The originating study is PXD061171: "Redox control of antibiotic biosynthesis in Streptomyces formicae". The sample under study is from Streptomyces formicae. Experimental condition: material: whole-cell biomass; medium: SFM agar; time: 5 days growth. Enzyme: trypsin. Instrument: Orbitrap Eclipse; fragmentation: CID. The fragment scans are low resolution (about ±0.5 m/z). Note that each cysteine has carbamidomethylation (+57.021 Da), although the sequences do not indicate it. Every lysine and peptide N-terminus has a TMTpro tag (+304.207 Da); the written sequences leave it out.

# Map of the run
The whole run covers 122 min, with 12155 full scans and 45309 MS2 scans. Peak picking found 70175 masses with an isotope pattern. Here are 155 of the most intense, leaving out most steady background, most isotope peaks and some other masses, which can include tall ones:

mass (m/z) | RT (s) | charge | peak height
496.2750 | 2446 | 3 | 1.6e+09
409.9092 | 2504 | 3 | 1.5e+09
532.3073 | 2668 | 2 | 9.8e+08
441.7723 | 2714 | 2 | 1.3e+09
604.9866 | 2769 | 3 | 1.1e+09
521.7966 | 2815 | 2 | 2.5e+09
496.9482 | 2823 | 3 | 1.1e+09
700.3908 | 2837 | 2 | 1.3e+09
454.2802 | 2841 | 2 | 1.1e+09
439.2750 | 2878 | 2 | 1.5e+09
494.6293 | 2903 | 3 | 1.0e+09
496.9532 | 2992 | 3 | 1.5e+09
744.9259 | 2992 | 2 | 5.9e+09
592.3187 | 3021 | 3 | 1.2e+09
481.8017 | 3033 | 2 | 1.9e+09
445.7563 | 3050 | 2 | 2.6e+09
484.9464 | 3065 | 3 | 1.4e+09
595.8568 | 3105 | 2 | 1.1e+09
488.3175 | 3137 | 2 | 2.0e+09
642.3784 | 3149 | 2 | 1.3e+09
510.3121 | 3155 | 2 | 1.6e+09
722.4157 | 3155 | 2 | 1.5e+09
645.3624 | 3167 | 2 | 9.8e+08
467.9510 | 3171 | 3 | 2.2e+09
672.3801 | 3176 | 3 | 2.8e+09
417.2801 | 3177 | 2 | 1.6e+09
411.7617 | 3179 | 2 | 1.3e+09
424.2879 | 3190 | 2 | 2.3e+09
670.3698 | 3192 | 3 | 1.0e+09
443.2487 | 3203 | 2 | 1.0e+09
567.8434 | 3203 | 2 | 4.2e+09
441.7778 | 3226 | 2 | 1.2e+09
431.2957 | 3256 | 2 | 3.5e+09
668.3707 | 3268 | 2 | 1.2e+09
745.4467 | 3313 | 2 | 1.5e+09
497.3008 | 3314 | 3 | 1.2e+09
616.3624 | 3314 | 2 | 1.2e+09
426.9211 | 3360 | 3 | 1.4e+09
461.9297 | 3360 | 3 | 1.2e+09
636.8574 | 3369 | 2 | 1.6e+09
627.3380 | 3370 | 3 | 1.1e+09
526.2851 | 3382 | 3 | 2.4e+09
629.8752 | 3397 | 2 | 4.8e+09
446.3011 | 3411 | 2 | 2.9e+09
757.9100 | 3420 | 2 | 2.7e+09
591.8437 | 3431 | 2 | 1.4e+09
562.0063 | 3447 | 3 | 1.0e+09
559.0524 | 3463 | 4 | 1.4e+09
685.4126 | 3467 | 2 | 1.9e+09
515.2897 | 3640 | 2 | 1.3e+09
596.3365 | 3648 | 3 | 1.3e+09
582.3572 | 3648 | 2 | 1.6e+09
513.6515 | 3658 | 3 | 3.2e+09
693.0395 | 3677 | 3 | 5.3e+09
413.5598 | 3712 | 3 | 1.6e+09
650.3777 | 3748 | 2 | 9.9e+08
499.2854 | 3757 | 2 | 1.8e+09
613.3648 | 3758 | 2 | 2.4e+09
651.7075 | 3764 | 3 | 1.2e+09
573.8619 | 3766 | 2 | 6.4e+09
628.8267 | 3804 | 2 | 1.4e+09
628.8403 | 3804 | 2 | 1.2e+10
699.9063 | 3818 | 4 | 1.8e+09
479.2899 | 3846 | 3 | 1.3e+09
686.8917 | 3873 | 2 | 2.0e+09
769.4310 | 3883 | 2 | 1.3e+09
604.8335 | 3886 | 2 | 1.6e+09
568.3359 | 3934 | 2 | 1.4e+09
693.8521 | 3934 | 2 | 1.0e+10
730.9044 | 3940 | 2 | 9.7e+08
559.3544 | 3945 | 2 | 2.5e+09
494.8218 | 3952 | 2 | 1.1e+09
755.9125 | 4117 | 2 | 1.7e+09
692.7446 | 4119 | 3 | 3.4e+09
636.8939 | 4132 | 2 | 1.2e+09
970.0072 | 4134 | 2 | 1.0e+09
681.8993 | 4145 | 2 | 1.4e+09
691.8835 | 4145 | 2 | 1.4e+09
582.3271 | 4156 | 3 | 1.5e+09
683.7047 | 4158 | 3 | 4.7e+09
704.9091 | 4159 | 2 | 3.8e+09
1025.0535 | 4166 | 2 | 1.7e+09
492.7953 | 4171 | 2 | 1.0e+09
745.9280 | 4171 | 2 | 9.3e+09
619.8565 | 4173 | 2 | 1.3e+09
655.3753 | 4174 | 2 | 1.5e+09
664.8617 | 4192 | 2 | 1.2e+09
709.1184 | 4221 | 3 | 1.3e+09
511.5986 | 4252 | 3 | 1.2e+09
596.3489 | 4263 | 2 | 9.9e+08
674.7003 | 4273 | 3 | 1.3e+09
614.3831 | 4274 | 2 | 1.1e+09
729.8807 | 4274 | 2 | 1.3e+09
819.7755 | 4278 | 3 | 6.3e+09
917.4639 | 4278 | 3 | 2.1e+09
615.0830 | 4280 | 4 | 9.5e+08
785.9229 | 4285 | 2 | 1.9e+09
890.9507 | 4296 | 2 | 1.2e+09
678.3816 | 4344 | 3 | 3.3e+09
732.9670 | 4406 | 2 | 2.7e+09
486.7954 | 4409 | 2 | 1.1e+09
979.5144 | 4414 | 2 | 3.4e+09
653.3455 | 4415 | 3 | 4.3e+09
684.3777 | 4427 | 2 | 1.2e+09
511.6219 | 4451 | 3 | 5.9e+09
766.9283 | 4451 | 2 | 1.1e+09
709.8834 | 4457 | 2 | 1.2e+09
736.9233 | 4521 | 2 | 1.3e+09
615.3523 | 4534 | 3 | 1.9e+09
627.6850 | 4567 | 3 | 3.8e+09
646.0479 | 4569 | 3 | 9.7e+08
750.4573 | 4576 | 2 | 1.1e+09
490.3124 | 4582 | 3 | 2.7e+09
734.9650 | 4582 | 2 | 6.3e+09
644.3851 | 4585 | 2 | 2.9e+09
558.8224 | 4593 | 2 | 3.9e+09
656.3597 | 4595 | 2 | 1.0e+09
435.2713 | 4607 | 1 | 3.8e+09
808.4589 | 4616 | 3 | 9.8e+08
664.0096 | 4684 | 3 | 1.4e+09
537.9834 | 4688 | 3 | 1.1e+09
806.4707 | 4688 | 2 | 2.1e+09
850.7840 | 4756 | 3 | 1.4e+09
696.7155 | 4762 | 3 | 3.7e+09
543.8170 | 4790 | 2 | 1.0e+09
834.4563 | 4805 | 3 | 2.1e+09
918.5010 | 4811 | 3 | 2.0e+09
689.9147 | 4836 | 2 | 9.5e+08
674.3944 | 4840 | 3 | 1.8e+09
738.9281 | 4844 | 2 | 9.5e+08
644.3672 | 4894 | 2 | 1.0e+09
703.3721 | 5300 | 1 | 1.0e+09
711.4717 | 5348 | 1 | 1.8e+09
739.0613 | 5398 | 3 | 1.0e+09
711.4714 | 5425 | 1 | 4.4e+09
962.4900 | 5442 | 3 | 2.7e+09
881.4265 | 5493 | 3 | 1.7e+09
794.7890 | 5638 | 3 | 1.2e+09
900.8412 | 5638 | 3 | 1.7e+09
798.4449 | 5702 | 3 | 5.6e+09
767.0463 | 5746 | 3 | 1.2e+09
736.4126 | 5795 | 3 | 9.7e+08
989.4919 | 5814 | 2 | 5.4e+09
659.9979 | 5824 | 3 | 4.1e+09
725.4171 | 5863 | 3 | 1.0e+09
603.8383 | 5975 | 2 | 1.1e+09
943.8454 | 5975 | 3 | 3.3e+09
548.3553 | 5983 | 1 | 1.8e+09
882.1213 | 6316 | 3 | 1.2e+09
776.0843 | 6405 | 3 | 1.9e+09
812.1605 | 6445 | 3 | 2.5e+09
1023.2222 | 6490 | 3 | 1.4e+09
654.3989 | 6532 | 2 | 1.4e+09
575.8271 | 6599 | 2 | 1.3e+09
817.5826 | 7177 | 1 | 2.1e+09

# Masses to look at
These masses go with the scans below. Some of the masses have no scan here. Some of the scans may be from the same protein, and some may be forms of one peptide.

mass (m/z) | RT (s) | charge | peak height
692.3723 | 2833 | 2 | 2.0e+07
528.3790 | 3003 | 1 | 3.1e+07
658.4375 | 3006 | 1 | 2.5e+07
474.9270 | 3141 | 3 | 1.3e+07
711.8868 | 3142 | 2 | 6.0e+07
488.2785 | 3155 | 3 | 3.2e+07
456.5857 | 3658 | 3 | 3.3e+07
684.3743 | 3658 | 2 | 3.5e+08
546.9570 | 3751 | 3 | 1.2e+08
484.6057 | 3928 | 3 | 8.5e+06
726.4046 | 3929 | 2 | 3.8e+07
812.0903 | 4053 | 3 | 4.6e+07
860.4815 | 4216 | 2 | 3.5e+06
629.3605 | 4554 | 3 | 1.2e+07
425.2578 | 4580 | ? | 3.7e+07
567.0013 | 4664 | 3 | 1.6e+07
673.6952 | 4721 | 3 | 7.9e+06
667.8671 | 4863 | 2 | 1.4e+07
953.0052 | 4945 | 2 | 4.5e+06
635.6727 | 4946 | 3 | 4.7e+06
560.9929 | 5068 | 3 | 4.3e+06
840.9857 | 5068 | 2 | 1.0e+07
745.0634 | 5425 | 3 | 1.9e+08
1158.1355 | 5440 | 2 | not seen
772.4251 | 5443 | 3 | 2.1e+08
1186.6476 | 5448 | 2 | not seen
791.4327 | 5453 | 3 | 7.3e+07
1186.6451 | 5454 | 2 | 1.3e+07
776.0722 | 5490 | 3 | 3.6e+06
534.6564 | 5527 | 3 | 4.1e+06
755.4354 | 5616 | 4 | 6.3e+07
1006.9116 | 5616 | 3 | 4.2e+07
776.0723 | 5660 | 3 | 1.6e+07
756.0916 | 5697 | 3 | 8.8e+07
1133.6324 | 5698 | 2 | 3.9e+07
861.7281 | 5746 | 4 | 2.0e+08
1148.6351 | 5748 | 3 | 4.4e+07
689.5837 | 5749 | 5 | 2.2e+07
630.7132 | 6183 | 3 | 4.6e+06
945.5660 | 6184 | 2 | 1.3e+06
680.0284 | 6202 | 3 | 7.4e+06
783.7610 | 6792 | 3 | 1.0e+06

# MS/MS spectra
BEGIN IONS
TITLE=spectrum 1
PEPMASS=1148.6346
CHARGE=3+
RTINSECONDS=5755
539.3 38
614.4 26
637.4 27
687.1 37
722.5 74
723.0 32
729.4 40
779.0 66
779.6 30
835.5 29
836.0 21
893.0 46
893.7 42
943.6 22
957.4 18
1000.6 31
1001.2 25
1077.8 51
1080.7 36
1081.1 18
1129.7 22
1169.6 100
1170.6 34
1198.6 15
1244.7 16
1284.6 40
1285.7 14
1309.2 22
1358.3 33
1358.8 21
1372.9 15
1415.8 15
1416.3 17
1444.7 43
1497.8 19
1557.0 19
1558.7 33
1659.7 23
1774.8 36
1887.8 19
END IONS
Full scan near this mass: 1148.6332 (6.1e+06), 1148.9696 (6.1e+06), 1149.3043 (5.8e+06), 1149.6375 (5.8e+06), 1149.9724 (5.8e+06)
Possible peptides:
1. KLNIPVVAILDTNCDPDEVDYK - 99%
Peak assignments: 539.3 b4++; 614.4 y2+; 637.4 b6++; 687.1 b7++; 722.5 b8++; 729.4 y3+; 779.0 b9++; 835.5 b10++; 893.0 b11++; 943.6 b12++; 957.4 y5+; 1000.6 b13++; 1077.8 b4+; 1080.7 b14++; 1169.6 y7+; 1170.6 y7+ isotope; 1284.6 y8+; 1285.7 y8+ isotope; 1309.2 b18++; 1358.3 b19++; 1372.9 b7+; 1415.8 b20++; 1444.7 y9+; 1497.8 b21++; 1557.0 b9+; 1558.7 y10+; 1659.7 y11+; 1774.8 y12+; 1887.8 y13+

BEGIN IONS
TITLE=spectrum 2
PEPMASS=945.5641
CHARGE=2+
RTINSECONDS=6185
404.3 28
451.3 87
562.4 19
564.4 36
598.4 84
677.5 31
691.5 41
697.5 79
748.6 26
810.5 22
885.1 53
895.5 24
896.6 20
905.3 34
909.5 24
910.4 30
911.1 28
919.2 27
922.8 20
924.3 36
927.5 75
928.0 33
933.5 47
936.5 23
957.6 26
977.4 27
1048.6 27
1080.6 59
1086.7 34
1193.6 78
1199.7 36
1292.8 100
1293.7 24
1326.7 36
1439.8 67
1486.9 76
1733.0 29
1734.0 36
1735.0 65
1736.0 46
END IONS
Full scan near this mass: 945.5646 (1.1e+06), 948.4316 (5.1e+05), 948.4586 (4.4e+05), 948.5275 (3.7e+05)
Possible peptides:
1. VGTELEFIVFK - 99%
Peak assignments: 404.3 b1+; 451.3 y1+; 562.4 b3+; 598.4 y2+; 691.5 b4+; 697.5 y3+; 810.5 y4+; 933.5 b6+; 936.5 prec-H2O++; 957.6 y5+; 1080.6 b7+; 1086.7 y6+; 1193.6 b8+; 1199.7 y7+; 1292.8 b9+; 1293.7 b9+ isotope; 1439.8 b10+; 1486.9 y10+

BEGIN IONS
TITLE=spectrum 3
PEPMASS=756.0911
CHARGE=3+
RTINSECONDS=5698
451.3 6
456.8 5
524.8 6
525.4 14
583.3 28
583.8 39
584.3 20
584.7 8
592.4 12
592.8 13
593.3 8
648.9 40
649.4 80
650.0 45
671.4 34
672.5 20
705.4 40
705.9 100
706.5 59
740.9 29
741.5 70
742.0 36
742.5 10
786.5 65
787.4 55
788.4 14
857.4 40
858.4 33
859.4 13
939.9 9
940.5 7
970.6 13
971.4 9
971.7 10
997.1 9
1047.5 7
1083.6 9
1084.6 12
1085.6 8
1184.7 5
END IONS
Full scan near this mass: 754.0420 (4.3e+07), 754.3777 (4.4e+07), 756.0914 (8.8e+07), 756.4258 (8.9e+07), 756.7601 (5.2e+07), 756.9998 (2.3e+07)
Possible peptides:
1. TYVLDTSVLLADPNALTR - 90%
Peak assignments: 648.9 b9++; 671.4 y6+; 672.5 y6+ isotope; 705.4 b10++; 740.9 b11++; 786.5 y7+; 857.4 y8+; 939.9 b15++; 970.6 y9+; 1083.6 y10+; 1084.6 b7+; 1085.6 b7+ isotope

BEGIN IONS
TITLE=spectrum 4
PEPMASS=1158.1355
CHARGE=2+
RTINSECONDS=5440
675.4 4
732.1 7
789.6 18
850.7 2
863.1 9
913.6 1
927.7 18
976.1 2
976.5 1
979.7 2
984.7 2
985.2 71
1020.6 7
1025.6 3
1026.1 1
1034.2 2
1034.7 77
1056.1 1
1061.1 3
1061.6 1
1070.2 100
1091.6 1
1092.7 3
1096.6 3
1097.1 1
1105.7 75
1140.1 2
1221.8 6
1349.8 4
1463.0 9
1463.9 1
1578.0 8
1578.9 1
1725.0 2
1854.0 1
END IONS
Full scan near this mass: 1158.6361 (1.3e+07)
Possible peptides:
1. LKELEQIDFEDVAAS - 99%
Peak assignments: 732.1 b7++; 789.6 b8++; 863.1 b9++; 927.7 b10++; 979.7 b3+; 985.2 b11++; 1025.6 b12-H2O++; 1034.7 b12++; 1061.1 b13-H2O++; 1070.2 b13++; 1092.7 b4+; 1096.6 b14-H2O++; 1105.7 b14++; 1221.8 b5+; 1349.8 b6+; 1463.0 b7+; 1463.9 b7+ isotope; 1578.0 b8+; 1578.9 b8+ isotope; 1725.0 b9+; 1854.0 b10+

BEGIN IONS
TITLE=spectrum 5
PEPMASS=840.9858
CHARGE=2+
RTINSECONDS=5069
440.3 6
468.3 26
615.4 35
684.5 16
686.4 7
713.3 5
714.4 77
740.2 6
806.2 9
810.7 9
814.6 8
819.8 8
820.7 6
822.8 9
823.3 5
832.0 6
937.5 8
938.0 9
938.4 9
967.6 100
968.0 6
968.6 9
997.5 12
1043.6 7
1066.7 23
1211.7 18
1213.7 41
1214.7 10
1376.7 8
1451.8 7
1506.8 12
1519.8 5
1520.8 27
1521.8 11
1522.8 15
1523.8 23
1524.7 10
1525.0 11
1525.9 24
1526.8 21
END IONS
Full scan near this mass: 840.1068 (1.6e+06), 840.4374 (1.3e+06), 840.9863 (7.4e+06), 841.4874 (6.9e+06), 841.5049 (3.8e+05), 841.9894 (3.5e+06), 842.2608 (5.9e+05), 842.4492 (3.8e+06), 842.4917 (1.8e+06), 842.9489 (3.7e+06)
Possible peptides:
1. YFVPGETLPVVR - 99%
Peak assignments: 440.3 a1+; 468.3 b1+; 615.4 b2+; 684.5 y6+; 686.4 a3+; 714.4 b3+; 832.0 prec-H2O++; 967.6 y9+; 997.5 b6+; 1066.7 y10+; 1211.7 b8+; 1213.7 y11+; 1214.7 y11+ isotope; 1506.8 b11+

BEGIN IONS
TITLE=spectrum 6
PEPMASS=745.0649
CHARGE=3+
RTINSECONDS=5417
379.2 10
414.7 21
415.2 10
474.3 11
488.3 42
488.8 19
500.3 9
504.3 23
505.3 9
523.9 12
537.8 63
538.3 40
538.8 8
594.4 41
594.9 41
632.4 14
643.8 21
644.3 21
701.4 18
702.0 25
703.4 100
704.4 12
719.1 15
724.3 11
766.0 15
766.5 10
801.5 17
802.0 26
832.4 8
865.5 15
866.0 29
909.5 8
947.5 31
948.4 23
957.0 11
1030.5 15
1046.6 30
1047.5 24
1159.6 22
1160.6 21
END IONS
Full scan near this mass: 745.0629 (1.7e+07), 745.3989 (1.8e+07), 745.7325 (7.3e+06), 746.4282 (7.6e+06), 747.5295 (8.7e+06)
Possible peptides:
1. SLHDAFVIVDEAQSLER - 99%
Peak assignments: 379.2 b4++; 414.7 b5++; 474.3 y8++; 488.3 b6++; 504.3 y4+; 523.9 y9++; 537.8 b7++; 594.4 b8++; 632.4 y5+; 643.8 b9++; 701.4 b10++; 703.4 y6+; 704.4 y6+ isotope; 766.0 b11++; 801.5 b12++; 832.4 y7+; 866.0 b13++; 947.5 y8+; 948.4 y8+ isotope; 1030.5 b16++; 1046.6 y9+; 1047.5 y9+ isotope; 1159.6 y10+; 1160.6 y10+ isotope

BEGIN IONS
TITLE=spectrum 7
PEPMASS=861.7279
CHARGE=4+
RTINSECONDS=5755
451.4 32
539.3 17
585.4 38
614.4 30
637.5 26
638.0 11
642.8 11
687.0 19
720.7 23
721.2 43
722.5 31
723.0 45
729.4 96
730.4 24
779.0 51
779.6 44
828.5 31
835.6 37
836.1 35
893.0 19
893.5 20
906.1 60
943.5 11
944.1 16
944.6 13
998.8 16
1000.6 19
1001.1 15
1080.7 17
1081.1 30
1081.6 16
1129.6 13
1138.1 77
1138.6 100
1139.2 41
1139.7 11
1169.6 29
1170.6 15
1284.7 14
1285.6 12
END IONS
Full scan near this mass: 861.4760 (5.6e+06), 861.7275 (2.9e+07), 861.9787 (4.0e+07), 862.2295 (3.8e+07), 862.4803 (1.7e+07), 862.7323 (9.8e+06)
Same neutral mass as scan 1, in a different charge state and at about the same time. The peaks in common include scan 1's b11++, b12++, b13++, b14++, y2+, y3+, y7+ and y8+.
Possible peptides:
1. KLNIPVVAILDTNCDPDEVDYK - 99%
Peak assignments: 451.4 y1+; 539.3 b4++; 585.4 y7++; 614.4 y2+; 637.5 b6++; 642.8 y8++; 687.0 b7++; 722.5 b8++; 729.4 y3+; 730.4 y3+ isotope; 779.0 b9++; 828.5 y4+; 835.6 b10++; 893.5 b11++; 943.5 b12++; 944.6 y13++; 1000.6 b13++; 1081.1 b14++; 1138.6 b15++; 1169.6 y7+; 1170.6 y7+ isotope; 1284.7 y8+; 1285.6 y8+ isotope

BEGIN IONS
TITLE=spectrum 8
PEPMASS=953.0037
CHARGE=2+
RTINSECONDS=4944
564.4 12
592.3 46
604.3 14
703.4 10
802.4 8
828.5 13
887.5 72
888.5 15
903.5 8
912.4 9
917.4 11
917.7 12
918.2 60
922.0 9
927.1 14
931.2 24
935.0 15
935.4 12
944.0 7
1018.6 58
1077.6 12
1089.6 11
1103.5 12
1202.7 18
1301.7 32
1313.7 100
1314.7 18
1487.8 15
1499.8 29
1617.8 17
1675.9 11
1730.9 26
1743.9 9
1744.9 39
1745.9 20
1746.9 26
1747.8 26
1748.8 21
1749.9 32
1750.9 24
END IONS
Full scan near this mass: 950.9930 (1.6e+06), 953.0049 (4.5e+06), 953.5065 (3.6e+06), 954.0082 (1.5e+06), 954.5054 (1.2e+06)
Possible peptides:
1. TGEPLTDALVWQDR - 99%
Peak assignments: 564.4 a3+; 592.3 b3+; 604.3 y4+; 703.4 y5+; 802.4 b5+; 887.5 y7+; 888.5 y7+ isotope; 903.5 b6+; 944.0 prec-H2O++; 1018.6 b7+; 1089.6 b8+; 1103.5 y9+; 1202.7 b9+; 1301.7 b10+; 1313.7 y11+; 1314.7 y11+ isotope; 1487.8 b11+; 1499.8 y13+; 1730.9 b13+

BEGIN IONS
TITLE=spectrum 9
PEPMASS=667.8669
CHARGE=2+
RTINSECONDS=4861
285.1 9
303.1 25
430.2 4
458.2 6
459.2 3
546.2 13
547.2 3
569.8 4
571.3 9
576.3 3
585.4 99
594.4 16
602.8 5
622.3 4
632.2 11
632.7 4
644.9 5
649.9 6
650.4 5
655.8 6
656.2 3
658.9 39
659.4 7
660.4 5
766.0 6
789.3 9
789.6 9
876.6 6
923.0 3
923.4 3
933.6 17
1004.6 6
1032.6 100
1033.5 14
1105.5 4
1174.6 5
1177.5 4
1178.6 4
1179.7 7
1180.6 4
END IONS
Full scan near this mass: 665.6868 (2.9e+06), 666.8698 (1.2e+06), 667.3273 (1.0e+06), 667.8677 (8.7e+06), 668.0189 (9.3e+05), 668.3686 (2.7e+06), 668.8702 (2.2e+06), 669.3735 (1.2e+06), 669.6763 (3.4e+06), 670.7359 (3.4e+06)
Possible peptides:
1. ELLESGVHF - 99%
Peak assignments: 285.1 y2-H2O+; 303.1 y2+; 546.2 y5+; 585.4 b8++; 632.2 a3+; 658.9 prec-H2O++; 789.3 b4+; 876.6 b5+; 933.6 b6+; 1004.6 a7+; 1032.6 b7+; 1033.5 b7+ isotope

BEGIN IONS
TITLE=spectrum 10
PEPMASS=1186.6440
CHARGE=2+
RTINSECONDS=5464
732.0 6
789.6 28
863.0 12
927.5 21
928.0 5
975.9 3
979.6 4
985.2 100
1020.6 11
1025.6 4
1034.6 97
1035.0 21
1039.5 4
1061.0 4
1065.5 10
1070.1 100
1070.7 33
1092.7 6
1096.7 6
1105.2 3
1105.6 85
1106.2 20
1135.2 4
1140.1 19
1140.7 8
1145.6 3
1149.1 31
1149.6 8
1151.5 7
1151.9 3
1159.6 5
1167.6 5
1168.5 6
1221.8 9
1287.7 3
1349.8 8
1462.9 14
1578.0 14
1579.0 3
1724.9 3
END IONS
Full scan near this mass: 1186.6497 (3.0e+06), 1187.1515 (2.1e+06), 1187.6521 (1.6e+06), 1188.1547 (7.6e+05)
Relative to scan 4, the neutral mass is about 57.02 Da heavier. Shared peaks include scan 4's b8++, b9+, b9++, b10++, b11++, b12++, b13++ and b14++.
Possible peptides:
1. LKELEQIDFEDVAASG - 99%
Peak assignments: 789.6 b8++; 863.0 b9++; 927.5 b10++; 979.6 b3+; 985.2 b11++; 1034.6 b12++; 1070.1 b13++; 1092.7 b4+; 1105.6 b14++; 1140.1 b15-H2O++; 1149.1 b15++; 1151.5 y11+; 1221.8 b5+; 1349.8 b6+; 1462.9 b7+; 1578.0 b8+; 1579.0 b8+ isotope; 1724.9 b9+

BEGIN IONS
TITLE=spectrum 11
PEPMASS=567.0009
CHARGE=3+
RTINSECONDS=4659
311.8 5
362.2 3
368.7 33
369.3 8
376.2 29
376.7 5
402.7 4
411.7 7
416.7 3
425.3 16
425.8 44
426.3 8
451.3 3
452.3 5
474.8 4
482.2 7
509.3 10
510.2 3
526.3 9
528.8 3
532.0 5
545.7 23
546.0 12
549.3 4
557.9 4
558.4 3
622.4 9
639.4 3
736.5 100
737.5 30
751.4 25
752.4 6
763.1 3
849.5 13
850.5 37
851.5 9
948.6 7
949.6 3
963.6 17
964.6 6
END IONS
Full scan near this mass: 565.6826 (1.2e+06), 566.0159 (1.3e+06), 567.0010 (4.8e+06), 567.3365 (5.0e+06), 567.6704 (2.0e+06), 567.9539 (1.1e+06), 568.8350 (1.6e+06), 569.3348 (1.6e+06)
Possible peptides:
1. GM[Oxidation]LEVLPLTHIR - 99%
Peak assignments: 362.2 b1+; 368.7 y6++; 376.2 b4++; 425.3 y3+; 474.8 y8++; 482.2 b6++; 509.3 b2+; 510.2 b2+ isotope; 526.3 y4+; 622.4 b3+; 639.4 y5+; 736.5 y6+; 737.5 y6+ isotope; 751.4 b4+; 752.4 b4+ isotope; 763.1 b11++; 849.5 y7+; 850.5 b5+; 851.5 b5+ isotope; 948.6 y8+; 949.6 y8+ isotope; 963.6 b6+; 964.6 b6+ isotope

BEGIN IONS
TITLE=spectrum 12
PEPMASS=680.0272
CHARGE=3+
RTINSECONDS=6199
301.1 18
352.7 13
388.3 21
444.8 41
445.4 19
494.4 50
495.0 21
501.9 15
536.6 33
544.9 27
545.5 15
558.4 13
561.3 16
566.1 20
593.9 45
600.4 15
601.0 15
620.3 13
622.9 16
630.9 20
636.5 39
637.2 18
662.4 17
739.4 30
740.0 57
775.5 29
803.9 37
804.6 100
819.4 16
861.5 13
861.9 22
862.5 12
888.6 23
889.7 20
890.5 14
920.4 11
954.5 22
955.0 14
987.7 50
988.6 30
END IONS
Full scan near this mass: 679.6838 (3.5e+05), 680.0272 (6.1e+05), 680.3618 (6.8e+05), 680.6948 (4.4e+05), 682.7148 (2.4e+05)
Possible peptides:
1. SQIAALVTEM[Oxidation]LEDGQI - 90%
Peak assignments: 444.8 b6++; 494.4 b7++; 544.9 b8++; 561.3 y5+; 600.4 b9-H2O++; 739.4 b11++; 775.5 b5+; 803.9 b12++; 861.9 b13++; 888.6 b6+; 954.5 b15++; 987.7 b7+; 988.6 b7+ isotope

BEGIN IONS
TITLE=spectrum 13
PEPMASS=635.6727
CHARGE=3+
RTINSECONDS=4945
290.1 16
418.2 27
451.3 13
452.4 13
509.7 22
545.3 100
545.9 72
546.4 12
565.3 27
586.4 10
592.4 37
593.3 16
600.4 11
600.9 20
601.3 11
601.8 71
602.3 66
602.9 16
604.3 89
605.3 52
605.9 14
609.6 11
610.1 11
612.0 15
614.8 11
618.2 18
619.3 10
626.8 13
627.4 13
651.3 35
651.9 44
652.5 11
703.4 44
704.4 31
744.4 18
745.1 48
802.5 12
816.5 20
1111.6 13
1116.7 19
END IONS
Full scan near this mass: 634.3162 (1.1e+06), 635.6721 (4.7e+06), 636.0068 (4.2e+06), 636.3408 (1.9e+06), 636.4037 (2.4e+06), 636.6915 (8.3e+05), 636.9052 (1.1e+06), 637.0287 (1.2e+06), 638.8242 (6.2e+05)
The same neutral mass as scan 8, in a different charge state and at about the same time. Recurring here: that scan's b3+, b5+, y4+ and y5+.
Possible peptides:
1. TGEPLTDALVWQDR - 99%
Peak assignments: 290.1 y2+; 418.2 y3+; 452.4 b6++; 509.7 b7++; 545.3 b8++; 592.4 b3+; 593.3 b3+ isotope; 601.8 b9++; 604.3 y4+; 651.3 b10++; 703.4 y5+; 744.4 b11++; 802.5 b5+; 816.5 y6+

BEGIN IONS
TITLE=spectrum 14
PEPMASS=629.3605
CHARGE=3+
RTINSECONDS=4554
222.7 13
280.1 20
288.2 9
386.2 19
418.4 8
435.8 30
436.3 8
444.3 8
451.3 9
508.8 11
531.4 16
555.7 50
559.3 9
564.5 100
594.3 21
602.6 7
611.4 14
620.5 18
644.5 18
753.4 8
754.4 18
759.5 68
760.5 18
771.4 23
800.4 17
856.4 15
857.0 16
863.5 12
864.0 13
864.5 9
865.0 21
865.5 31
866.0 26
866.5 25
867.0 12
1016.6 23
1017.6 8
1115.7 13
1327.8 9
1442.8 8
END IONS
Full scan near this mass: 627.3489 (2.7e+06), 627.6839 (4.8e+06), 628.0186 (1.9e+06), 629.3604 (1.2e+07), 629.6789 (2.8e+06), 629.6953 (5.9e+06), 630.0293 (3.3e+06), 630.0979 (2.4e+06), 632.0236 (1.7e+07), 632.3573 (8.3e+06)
Possible peptides:
1. LLLDQEVPDDLRR - 99%
Peak assignments: 222.7 y3++; 280.1 y4++; 386.2 y6++; 418.4 b1+; 435.8 y7++; 444.3 y3+; 508.8 b6++; 531.4 b2+; 559.3 y4+; 564.5 y9++; 644.5 b3+; 753.4 y6-H2O+; 754.4 y6-NH3+; 759.5 b4+; 760.5 b4+ isotope; 771.4 y6+; 857.0 b12++; 1016.6 b6+; 1017.6 b6+ isotope; 1115.7 b7+; 1327.8 b9+; 1442.8 b10+

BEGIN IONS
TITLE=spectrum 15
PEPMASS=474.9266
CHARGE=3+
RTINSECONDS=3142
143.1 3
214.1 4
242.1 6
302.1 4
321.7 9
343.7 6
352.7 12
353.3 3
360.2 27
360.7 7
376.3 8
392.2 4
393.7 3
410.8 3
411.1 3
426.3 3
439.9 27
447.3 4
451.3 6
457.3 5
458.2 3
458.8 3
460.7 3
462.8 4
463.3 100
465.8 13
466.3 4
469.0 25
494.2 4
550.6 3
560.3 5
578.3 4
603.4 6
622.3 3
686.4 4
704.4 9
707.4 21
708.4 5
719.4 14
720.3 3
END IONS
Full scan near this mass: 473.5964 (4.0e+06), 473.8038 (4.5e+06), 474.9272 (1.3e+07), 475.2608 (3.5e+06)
Possible peptides:
1. AVQTPQGFDR - 99%
Peak assignments: 352.7 b4++; 360.2 y6++; 376.3 b1+; 410.8 y7++; 447.3 a2+; 469.0 prec-H2O+++; 494.2 y4+; 603.4 b3+; 622.3 y5+; 686.4 b4-H2O+; 704.4 b4+; 719.4 y6+; 720.3 y6+ isotope

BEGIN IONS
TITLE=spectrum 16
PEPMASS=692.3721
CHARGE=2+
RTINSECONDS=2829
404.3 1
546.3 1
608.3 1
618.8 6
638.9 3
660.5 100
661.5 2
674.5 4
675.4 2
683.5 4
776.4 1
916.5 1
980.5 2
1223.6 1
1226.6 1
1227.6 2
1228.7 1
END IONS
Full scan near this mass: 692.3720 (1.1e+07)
Possible peptides:
1. VGM[Oxidation]PYVNQR - 90%
Peak assignments: 404.3 b1+; 608.3 b3+; 683.5 prec-H2O++; 980.5 y8+

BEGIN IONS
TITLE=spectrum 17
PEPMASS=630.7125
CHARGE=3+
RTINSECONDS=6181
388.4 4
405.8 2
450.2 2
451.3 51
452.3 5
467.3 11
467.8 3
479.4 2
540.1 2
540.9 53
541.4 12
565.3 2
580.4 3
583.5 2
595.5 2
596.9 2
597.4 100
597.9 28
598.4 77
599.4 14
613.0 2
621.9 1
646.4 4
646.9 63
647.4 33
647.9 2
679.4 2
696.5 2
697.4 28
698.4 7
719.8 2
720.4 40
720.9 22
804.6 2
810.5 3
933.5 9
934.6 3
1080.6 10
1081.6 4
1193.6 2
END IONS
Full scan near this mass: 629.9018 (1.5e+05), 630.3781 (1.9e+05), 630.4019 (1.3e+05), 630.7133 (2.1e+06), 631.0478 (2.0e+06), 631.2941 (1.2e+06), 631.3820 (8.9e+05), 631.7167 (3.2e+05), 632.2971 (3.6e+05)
Same neutral mass as scan 2, at another charge and at about the same time. The peaks in common include scan 2's b6+, b7+, b8+, y1+, y3+ and y4+.
Possible peptides:
1. VGTELEFIVFK - 99%
Peak assignments: 451.3 y1+; 452.3 y1+ isotope; 467.3 b6++; 540.9 b7++; 580.4 y2-H2O+; 597.4 b8++; 646.9 b9++; 679.4 y3-H2O+; 697.4 y3+; 698.4 y3+ isotope; 720.4 b10++; 810.5 y4+; 933.5 b6+; 934.6 b6+ isotope; 1080.6 b7+; 1081.6 b7+ isotope; 1193.6 b8+

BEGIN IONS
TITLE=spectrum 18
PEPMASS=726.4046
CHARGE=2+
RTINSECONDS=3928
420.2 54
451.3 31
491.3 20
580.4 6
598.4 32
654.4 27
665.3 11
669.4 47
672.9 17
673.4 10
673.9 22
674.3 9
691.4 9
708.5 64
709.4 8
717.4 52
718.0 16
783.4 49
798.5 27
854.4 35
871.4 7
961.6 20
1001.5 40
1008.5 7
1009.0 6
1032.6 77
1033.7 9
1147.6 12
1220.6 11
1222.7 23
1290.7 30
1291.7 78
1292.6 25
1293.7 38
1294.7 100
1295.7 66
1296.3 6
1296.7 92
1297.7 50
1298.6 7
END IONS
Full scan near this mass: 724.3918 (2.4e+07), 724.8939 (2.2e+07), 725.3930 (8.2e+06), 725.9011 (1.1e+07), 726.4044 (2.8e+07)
Possible peptides:
1. DAYEAFK - 99%
Peak assignments: 420.2 b1+; 451.3 y1+; 491.3 b2+; 580.4 y2-H2O+; 598.4 y2+; 654.4 b3+; 669.4 y3+; 717.4 prec-H2O++; 783.4 b4+; 798.5 y4+; 854.4 b5+; 961.6 y5+; 1001.5 b6+; 1032.6 y6+; 1033.7 y6+ isotope

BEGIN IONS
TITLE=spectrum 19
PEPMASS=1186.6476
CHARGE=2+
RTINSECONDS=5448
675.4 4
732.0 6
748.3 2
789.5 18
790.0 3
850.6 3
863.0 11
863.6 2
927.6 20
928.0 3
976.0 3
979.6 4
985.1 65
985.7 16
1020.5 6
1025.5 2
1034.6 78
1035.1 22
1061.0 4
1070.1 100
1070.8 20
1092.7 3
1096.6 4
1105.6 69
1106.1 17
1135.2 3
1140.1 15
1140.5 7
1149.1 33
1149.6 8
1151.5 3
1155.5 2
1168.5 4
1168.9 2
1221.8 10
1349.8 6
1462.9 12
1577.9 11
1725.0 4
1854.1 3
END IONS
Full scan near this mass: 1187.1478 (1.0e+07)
Same precursor as scan 10 and at about the same time. The peaks in common include scan 10's b9++, b10++, b11++, b12++, b13++, b14++, b15++ and y11+.
Possible peptides:
1. LKELEQIDFEDVAASG - 99%
Peak assignments: 789.5 b8++; 850.6 b2+; 863.0 b9++; 927.6 b10++; 979.6 b3+; 985.1 b11++; 1034.6 b12++; 1070.1 b13++; 1092.7 b4+; 1105.6 b14++; 1140.1 b15-H2O++; 1149.1 b15++; 1151.5 y11+; 1221.8 b5+; 1349.8 b6+; 1462.9 b7+; 1577.9 b8+; 1725.0 b9+; 1854.1 b10+

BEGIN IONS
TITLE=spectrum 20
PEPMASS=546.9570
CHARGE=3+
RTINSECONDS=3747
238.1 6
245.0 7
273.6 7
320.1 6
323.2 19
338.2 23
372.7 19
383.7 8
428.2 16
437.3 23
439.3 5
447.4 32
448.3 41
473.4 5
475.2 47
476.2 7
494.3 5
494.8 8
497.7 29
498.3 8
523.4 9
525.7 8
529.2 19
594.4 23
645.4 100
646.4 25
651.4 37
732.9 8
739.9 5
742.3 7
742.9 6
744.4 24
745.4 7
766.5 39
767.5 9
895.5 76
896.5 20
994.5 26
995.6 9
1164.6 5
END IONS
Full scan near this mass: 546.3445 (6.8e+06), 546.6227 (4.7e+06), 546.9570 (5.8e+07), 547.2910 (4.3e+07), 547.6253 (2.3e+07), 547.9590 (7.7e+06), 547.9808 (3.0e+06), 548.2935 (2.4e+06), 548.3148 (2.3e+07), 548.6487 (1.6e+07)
Possible peptides:
1. AAFGDEVVAHYR - 99%
Peak assignments: 238.1 y3++; 273.6 y4++; 320.1 y2-H2O+; 323.2 y5++; 338.2 y2+; 372.7 y6++; 383.7 b5++; 428.2 y7-H2O++; 437.3 y7++; 439.3 b6-H2O++; 447.4 b2+; 448.3 b6++; 475.2 y3+; 476.2 y3+ isotope; 494.8 y8++; 497.7 b7++; 523.4 y9++; 529.2 y4-NH3+; 594.4 b3+; 645.4 y5+; 646.4 y5+ isotope; 651.4 b4+ or b10++; 732.9 b11++; 744.4 y6+; 745.4 y6+ isotope; 766.5 b5+; 767.5 b5+ isotope; 895.5 b6+; 896.5 b6+ isotope; 994.5 b7+; 995.6 b7+ isotope; 1164.6 b9+

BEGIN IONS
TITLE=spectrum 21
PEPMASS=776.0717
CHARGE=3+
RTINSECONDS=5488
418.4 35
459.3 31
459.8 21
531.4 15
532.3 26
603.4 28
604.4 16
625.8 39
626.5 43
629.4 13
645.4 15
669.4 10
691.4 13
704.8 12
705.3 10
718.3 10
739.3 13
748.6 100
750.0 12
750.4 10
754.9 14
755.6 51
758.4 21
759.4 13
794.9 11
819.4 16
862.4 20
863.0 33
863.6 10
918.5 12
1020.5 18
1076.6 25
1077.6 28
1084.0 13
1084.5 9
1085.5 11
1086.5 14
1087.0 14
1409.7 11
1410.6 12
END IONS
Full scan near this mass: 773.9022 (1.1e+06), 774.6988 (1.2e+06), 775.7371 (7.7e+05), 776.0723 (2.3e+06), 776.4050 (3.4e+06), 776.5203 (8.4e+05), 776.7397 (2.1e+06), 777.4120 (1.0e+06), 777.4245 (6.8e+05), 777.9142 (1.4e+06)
Possible peptides:
1. RVELDAFDSAVTDWELR - 90%
Peak assignments: 459.3 b5++; 532.3 a2+; 603.4 y4+; 625.8 b8++; 669.4 b9++; 704.8 b10++; 718.3 y5+; 819.4 y6+; 862.4 b13++; 918.5 y7+; 1076.6 y9+ or b16++; 1409.7 y12+

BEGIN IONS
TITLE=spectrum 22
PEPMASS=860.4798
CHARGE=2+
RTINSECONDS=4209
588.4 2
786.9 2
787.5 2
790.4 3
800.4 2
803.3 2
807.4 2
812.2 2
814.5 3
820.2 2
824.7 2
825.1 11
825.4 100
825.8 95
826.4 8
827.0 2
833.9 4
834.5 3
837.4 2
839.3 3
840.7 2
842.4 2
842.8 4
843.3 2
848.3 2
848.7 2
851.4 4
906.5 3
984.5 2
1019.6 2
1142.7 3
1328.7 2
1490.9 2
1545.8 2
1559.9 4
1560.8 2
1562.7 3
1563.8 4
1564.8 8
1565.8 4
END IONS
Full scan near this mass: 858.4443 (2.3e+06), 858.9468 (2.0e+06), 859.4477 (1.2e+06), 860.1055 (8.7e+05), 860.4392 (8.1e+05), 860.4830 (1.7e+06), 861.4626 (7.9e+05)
Possible peptides:
1. SGESAAVLLGGEAVR - 90%
Peak assignments: 588.4 y6+; 790.4 b6-NH3+; 807.4 b6+; 814.5 y8+; 851.4 prec-H2O++; 906.5 b7+; 984.5 y10+; 1019.6 b8+; 1142.7 y12+; 1328.7 y14+

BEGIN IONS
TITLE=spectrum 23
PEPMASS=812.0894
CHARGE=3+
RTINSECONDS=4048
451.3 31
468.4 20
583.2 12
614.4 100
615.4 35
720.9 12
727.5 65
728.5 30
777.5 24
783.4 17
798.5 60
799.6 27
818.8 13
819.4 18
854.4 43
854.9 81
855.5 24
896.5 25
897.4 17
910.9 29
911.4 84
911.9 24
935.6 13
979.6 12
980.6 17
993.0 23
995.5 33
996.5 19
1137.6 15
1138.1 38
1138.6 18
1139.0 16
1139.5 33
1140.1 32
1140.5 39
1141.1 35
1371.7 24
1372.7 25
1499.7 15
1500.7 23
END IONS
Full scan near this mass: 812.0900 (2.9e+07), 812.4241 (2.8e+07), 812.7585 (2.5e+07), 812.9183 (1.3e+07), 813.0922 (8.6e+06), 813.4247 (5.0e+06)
Possible peptides:
1. YDEALVTCDQHAIYK - 99%
Peak assignments: 451.3 y1+; 468.4 y5++ or b1+; 583.2 b2+; 614.4 y2+; 615.4 y2+ isotope; 727.5 y3+; 728.5 y3+ isotope; 783.4 b4+; 798.5 y4+; 799.6 y4+ isotope; 818.8 b11++; 854.4 b12++; 896.5 b5+; 897.4 b5+ isotope; 911.4 b13++; 935.6 y5+; 993.0 b14++; 995.5 b6+; 996.5 b6+ isotope; 1371.7 b9+; 1372.7 b9+ isotope; 1499.7 b10+

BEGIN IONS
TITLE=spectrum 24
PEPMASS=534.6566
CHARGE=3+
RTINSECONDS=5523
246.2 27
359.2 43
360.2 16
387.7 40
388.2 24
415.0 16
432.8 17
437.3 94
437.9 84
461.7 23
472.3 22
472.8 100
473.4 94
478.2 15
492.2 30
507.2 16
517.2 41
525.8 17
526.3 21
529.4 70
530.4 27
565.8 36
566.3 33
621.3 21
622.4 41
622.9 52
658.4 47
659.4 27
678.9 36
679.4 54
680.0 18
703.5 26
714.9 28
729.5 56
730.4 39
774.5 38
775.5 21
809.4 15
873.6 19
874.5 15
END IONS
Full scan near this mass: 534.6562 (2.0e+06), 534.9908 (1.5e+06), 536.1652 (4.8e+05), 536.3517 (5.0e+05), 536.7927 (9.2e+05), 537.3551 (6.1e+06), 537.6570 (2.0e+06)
Possible peptides:
1. VIADAVAEGLIAR - 99%
Peak assignments: 246.2 y2+; 359.2 y3+; 415.0 y8++; 437.3 b6++; 472.3 y4+; 472.8 b7++; 529.4 y5+; 530.4 y5+ isotope; 565.8 b9++; 622.4 b10++; 658.4 y6+; 678.9 b11++; 703.5 b4+; 714.9 b12++; 729.5 y7+; 774.5 b5+; 775.5 b5+ isotope; 873.6 b6+

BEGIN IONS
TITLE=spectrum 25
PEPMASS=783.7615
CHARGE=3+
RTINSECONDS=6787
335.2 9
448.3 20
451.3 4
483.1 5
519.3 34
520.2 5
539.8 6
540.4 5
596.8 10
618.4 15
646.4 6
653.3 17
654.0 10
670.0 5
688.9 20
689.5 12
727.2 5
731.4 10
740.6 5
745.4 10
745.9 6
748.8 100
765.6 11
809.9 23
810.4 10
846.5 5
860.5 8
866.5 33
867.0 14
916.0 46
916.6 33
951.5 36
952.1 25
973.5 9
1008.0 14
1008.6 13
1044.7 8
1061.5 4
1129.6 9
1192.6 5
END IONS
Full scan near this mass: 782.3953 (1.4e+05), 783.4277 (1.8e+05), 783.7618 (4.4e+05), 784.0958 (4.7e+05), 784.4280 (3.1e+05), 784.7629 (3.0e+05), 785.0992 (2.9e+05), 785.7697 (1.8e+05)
Possible peptides:
1. DTDTEVLNLALELVALCR - 99%
Peak assignments: 335.2 y2+; 448.3 y3+; 519.3 y4+; 520.2 y4+ isotope; 539.8 b7++; 596.8 b8++; 618.4 y5+; 653.3 b9++; 688.9 b10++; 731.4 y6+; 745.4 b11++; 809.9 b12++; 860.5 y7+; 866.5 b13++ or b5+; 916.0 b14++; 951.5 b15++; 973.5 y8+; 1008.0 b16++; 1044.7 y9+; 1061.5 b7-NH3+; 1192.6 b8+

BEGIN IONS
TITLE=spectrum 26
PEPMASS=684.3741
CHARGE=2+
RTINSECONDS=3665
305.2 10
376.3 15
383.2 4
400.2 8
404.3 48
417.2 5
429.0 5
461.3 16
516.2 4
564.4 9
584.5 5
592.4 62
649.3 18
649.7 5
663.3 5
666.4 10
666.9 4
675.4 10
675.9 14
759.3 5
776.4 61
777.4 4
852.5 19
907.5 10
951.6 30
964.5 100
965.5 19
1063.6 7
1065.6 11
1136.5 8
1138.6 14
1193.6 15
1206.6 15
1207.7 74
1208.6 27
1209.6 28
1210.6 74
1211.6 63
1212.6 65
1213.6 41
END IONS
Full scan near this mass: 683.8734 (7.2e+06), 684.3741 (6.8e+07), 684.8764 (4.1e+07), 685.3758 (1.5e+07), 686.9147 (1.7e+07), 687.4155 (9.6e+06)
Compared with scan 16, this peptide measures about 16.00 Da lighter. The peaks in common include that scan's b1+. Moved by the same mass: scan 16's b3+ to 592.4, y8+ to 964.5.
Possible peptides:
1. VGMPYVNQR - 99%
Peak assignments: 376.3 a1+; 400.2 y3-NH3+; 404.3 b1+; 417.2 y3+; 461.3 b2+; 516.2 y4+; 564.4 a3+; 592.4 b3+; 675.4 prec-H2O++; 759.3 y6-NH3+; 776.4 y6+; 777.4 y6+ isotope; 852.5 b5+; 907.5 y7+; 951.6 b6+; 964.5 y8+; 965.5 y8+ isotope; 1065.6 b7+; 1193.6 b8+

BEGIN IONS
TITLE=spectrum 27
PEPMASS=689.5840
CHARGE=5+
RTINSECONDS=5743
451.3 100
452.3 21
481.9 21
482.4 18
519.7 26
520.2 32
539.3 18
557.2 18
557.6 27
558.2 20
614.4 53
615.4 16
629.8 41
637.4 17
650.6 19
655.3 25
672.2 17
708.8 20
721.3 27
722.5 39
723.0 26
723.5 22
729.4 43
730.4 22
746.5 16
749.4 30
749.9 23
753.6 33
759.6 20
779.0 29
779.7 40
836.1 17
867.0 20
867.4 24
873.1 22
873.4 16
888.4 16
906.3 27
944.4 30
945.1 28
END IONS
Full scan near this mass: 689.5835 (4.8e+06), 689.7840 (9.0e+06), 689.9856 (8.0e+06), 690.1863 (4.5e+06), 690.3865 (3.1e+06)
Same neutral mass as scan 7, in a different charge state and at about the same time. Shared peaks include that scan's b6++, b8++, b9++, y1+, y2+ and y3+.
Possible peptides:
1. KLNIPVVAILDTNCDPDEVDYK - 99%
Peak assignments: 451.3 y1+; 452.3 y1+ isotope; 614.4 y2+; 615.4 y2+ isotope; 637.4 b6++; 722.5 b8++; 729.4 y3+; 730.4 y3+ isotope; 779.0 b9++; 888.4 y12++

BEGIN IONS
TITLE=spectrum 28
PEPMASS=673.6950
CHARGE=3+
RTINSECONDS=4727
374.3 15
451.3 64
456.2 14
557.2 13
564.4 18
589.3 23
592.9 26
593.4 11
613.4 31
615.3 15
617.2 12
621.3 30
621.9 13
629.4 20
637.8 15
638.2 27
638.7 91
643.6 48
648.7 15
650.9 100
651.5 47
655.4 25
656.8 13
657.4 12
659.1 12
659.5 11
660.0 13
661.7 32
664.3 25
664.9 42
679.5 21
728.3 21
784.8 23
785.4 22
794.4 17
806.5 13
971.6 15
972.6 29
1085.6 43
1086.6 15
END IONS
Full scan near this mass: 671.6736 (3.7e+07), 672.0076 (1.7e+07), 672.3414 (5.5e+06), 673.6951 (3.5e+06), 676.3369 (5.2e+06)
Possible peptides: none found

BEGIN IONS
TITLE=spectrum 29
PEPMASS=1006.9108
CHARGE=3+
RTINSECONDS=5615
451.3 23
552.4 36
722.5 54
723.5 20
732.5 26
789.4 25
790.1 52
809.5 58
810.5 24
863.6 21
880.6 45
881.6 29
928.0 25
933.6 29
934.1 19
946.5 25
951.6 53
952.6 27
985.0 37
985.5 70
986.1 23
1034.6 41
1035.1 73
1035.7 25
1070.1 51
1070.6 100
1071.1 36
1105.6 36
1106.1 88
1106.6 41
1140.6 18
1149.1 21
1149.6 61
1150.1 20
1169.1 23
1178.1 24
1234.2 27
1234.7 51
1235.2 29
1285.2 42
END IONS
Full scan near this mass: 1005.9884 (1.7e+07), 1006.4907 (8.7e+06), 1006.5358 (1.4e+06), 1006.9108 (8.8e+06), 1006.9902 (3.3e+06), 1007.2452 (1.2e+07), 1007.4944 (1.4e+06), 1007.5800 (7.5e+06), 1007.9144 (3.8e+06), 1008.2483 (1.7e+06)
Relative to scan 19, the neutral mass is about 646.43 Da heavier. The peaks in common include scan 19's b8++, b10++, b11++, b12++, b13++, b14++ and b15++.
Possible peptides:
1. LKELEQIDFEDVAASGLTK - 99%
Peak assignments: 451.3 y1+; 552.4 y2+; 722.5 y4+; 723.5 y4+ isotope; 789.4 b8++; 809.5 y5+; 810.5 y5+ isotope; 880.6 y6+; 881.6 y6+ isotope; 928.0 b10++; 933.6 y7-H2O+; 951.6 y7+; 952.6 y7+ isotope; 985.5 b11++; 1034.6 b12++; 1070.6 b13++; 1105.6 b14++; 1149.6 b15++; 1169.1 b16-NH3++ or b16-H2O++; 1178.1 b16++; 1234.2 b17++; 1285.2 b18++

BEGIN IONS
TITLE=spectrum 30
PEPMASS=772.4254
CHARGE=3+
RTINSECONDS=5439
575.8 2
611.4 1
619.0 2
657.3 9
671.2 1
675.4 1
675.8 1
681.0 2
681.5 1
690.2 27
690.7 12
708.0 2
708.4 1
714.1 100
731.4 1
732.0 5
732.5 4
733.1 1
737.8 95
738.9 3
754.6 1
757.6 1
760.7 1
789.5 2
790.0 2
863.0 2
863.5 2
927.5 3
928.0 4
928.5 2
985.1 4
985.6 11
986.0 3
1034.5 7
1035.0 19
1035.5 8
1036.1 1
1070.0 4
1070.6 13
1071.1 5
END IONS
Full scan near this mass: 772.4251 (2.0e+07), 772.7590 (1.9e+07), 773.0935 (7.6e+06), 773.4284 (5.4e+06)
The same neutral mass as scan 4, in a different charge state and at about the same time. The peaks in common include scan 4's b7++, b10++, b11++, b12++ and b13++.
Possible peptides:
1. LKELEQIDFEDVAAS - 90%
Peak assignments: 732.0 b7++; 927.5 b10++; 985.1 b11++; 1035.0 b12++; 1070.6 b13++

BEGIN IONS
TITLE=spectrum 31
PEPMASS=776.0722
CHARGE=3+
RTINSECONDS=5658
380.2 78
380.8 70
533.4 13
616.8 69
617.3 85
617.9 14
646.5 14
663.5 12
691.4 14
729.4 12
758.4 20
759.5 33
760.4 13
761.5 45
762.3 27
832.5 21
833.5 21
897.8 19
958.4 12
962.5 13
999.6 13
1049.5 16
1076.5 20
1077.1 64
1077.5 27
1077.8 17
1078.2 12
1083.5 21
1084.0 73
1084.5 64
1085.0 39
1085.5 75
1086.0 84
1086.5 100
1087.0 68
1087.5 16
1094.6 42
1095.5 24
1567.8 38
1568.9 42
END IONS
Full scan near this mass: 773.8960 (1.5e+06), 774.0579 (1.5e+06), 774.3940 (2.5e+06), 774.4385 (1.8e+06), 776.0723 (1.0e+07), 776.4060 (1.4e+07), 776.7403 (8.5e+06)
Possible peptides:
1. VELDAFDSAVTDWELRR - 90%
Peak assignments: 380.2 y5++; 533.4 b2+; 617.3 y10++; 646.5 b3+; 759.5 y5+; 760.4 y5+ isotope; 761.5 b4+; 762.3 b4+ isotope; 832.5 b5+; 897.8 y15++; 958.4 y7-NH3+; 1076.5 b16++ or b7-H2O+; 1094.6 b7+; 1095.5 b7+ isotope; 1567.8 b12+; 1568.9 b12+ isotope

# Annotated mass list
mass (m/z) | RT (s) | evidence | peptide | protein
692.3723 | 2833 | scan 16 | VGM[Oxidation]PYVNQR | rpsB
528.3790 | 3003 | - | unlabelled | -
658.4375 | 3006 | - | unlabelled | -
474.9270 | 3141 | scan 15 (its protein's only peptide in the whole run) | AVQTPQGFDR | ispD (rests on one peptide)
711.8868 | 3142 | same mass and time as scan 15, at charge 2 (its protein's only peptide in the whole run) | AVQTPQGFDR | ispD (rests on one peptide)
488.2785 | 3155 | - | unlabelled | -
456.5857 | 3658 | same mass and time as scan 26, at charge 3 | VGMPYVNQR | rpsB
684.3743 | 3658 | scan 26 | VGMPYVNQR | rpsB
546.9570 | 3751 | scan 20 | AAFGDEVVAHYR | Glutamine synthetase family protein in hypothetical Actinobacterial gene cluster (A0A291Q4K0)
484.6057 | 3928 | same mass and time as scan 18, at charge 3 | DAYEAFK | Uncharacterized protein (A0A291QIG5)
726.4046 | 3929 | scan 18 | DAYEAFK | Uncharacterized protein (A0A291QIG5)
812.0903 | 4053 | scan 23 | YDEALVTCDQHAIYK | Glutamine synthetase family protein in hypothetical Actinobacterial gene cluster (A0A291Q4K0)
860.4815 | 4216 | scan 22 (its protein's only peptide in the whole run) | SGESAAVLLGGEAVR | Acetolactate synthase large subunit (A0A291Q4Y4) (rests on one peptide)
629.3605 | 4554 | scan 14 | LLLDQEVPDDLRR | Uncharacterized protein (A0A291QIG5)
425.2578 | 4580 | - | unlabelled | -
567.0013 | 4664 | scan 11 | GM[Oxidation]LEVLPLTHIR | Protein PhoH2 (A0A291QEY8)
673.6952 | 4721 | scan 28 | unlabelled | -
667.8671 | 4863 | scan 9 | ELLESGVHF | rpsB
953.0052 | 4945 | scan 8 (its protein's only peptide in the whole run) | TGEPLTDALVWQDR | Glycerol kinase (A0A291QKV0) (rests on one peptide)
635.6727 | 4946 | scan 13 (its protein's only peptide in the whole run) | TGEPLTDALVWQDR | Glycerol kinase (A0A291QKV0) (rests on one peptide)
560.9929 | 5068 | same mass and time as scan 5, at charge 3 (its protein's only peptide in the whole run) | YFVPGETLPVVR | nadE (rests on one peptide)
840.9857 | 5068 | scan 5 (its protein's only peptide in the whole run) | YFVPGETLPVVR | nadE (rests on one peptide)
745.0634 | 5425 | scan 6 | SLHDAFVIVDEAQSLER | Protein PhoH2 (A0A291QEY8)
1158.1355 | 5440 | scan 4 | LKELEQIDFEDVAAS | rpsB
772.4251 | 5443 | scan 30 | LKELEQIDFEDVAAS | rpsB
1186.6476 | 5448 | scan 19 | LKELEQIDFEDVAASG | rpsB
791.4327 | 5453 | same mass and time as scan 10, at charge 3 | LKELEQIDFEDVAASG | rpsB
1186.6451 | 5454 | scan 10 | LKELEQIDFEDVAASG | rpsB
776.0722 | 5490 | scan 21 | RVELDAFDSAVTDWELR | Glutamine synthetase family protein in hypothetical Actinobacterial gene cluster (A0A291Q4K0)
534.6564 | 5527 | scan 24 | VIADAVAEGLIAR | rpsB
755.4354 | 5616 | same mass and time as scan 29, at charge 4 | LKELEQIDFEDVAASGLTK | rpsB
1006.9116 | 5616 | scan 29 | LKELEQIDFEDVAASGLTK | rpsB
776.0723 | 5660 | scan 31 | VELDAFDSAVTDWELRR | Glutamine synthetase family protein in hypothetical Actinobacterial gene cluster (A0A291Q4K0)
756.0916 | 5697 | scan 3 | TYVLDTSVLLADPNALTR | Protein PhoH2 (A0A291QEY8)
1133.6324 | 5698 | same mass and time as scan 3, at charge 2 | TYVLDTSVLLADPNALTR | Protein PhoH2 (A0A291QEY8)
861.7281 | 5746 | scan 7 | KLNIPVVAILDTNCDPDEVDYK | rpsB
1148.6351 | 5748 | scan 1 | KLNIPVVAILDTNCDPDEVDYK | rpsB
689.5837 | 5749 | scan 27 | KLNIPVVAILDTNCDPDEVDYK | rpsB
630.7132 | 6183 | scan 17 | VGTELEFIVFK | Glutamine synthetase family protein in hypothetical Actinobacterial gene cluster (A0A291Q4K0)
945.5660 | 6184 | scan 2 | VGTELEFIVFK | Glutamine synthetase family protein in hypothetical Actinobacterial gene cluster (A0A291Q4K0)
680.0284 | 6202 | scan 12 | SQIAALVTEM[Oxidation]LEDGQI | Protein PhoH2 (A0A291QEY8)
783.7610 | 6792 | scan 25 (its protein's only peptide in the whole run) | DTDTEVLNLALELVALCR | Arogenate dehydrogenase (A0A291Q596) (rests on one peptide)

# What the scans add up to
- Scans 1, 4, 7, 9, 10, 16, 19, 24, 26, 27, 29 and 30: 7 peptides of Small ribosomal subunit protein uS2 (rpsB, A0A291QG86). These scans cover residues 8-16, 87-95, 114-132, 179-200 and 217-229 of its 307 residues.
- Scans 2, 17, 20, 21, 23 and 31: 5 peptides of Glutamine synthetase family protein in hypothetical Actinobacterial gene cluster (KY5_1408c, A0A291Q4K0). These scans cover residues 143-153, 221-235, 419-430 and 434-451 of its 456 residues.
- Scans 3, 6, 11 and 12: 4 peptides of Protein PhoH2 (KY5_5154, A0A291QEY8). These scans cover residues 70-87, 391-402, 405-421 and 481-496 of its 496 residues.
- Scans 14 and 18: 2 peptides of Uncharacterized protein (KY5_6299c, A0A291QIG5). These scans cover residues 10-22 and 74-80 of its 162 residues.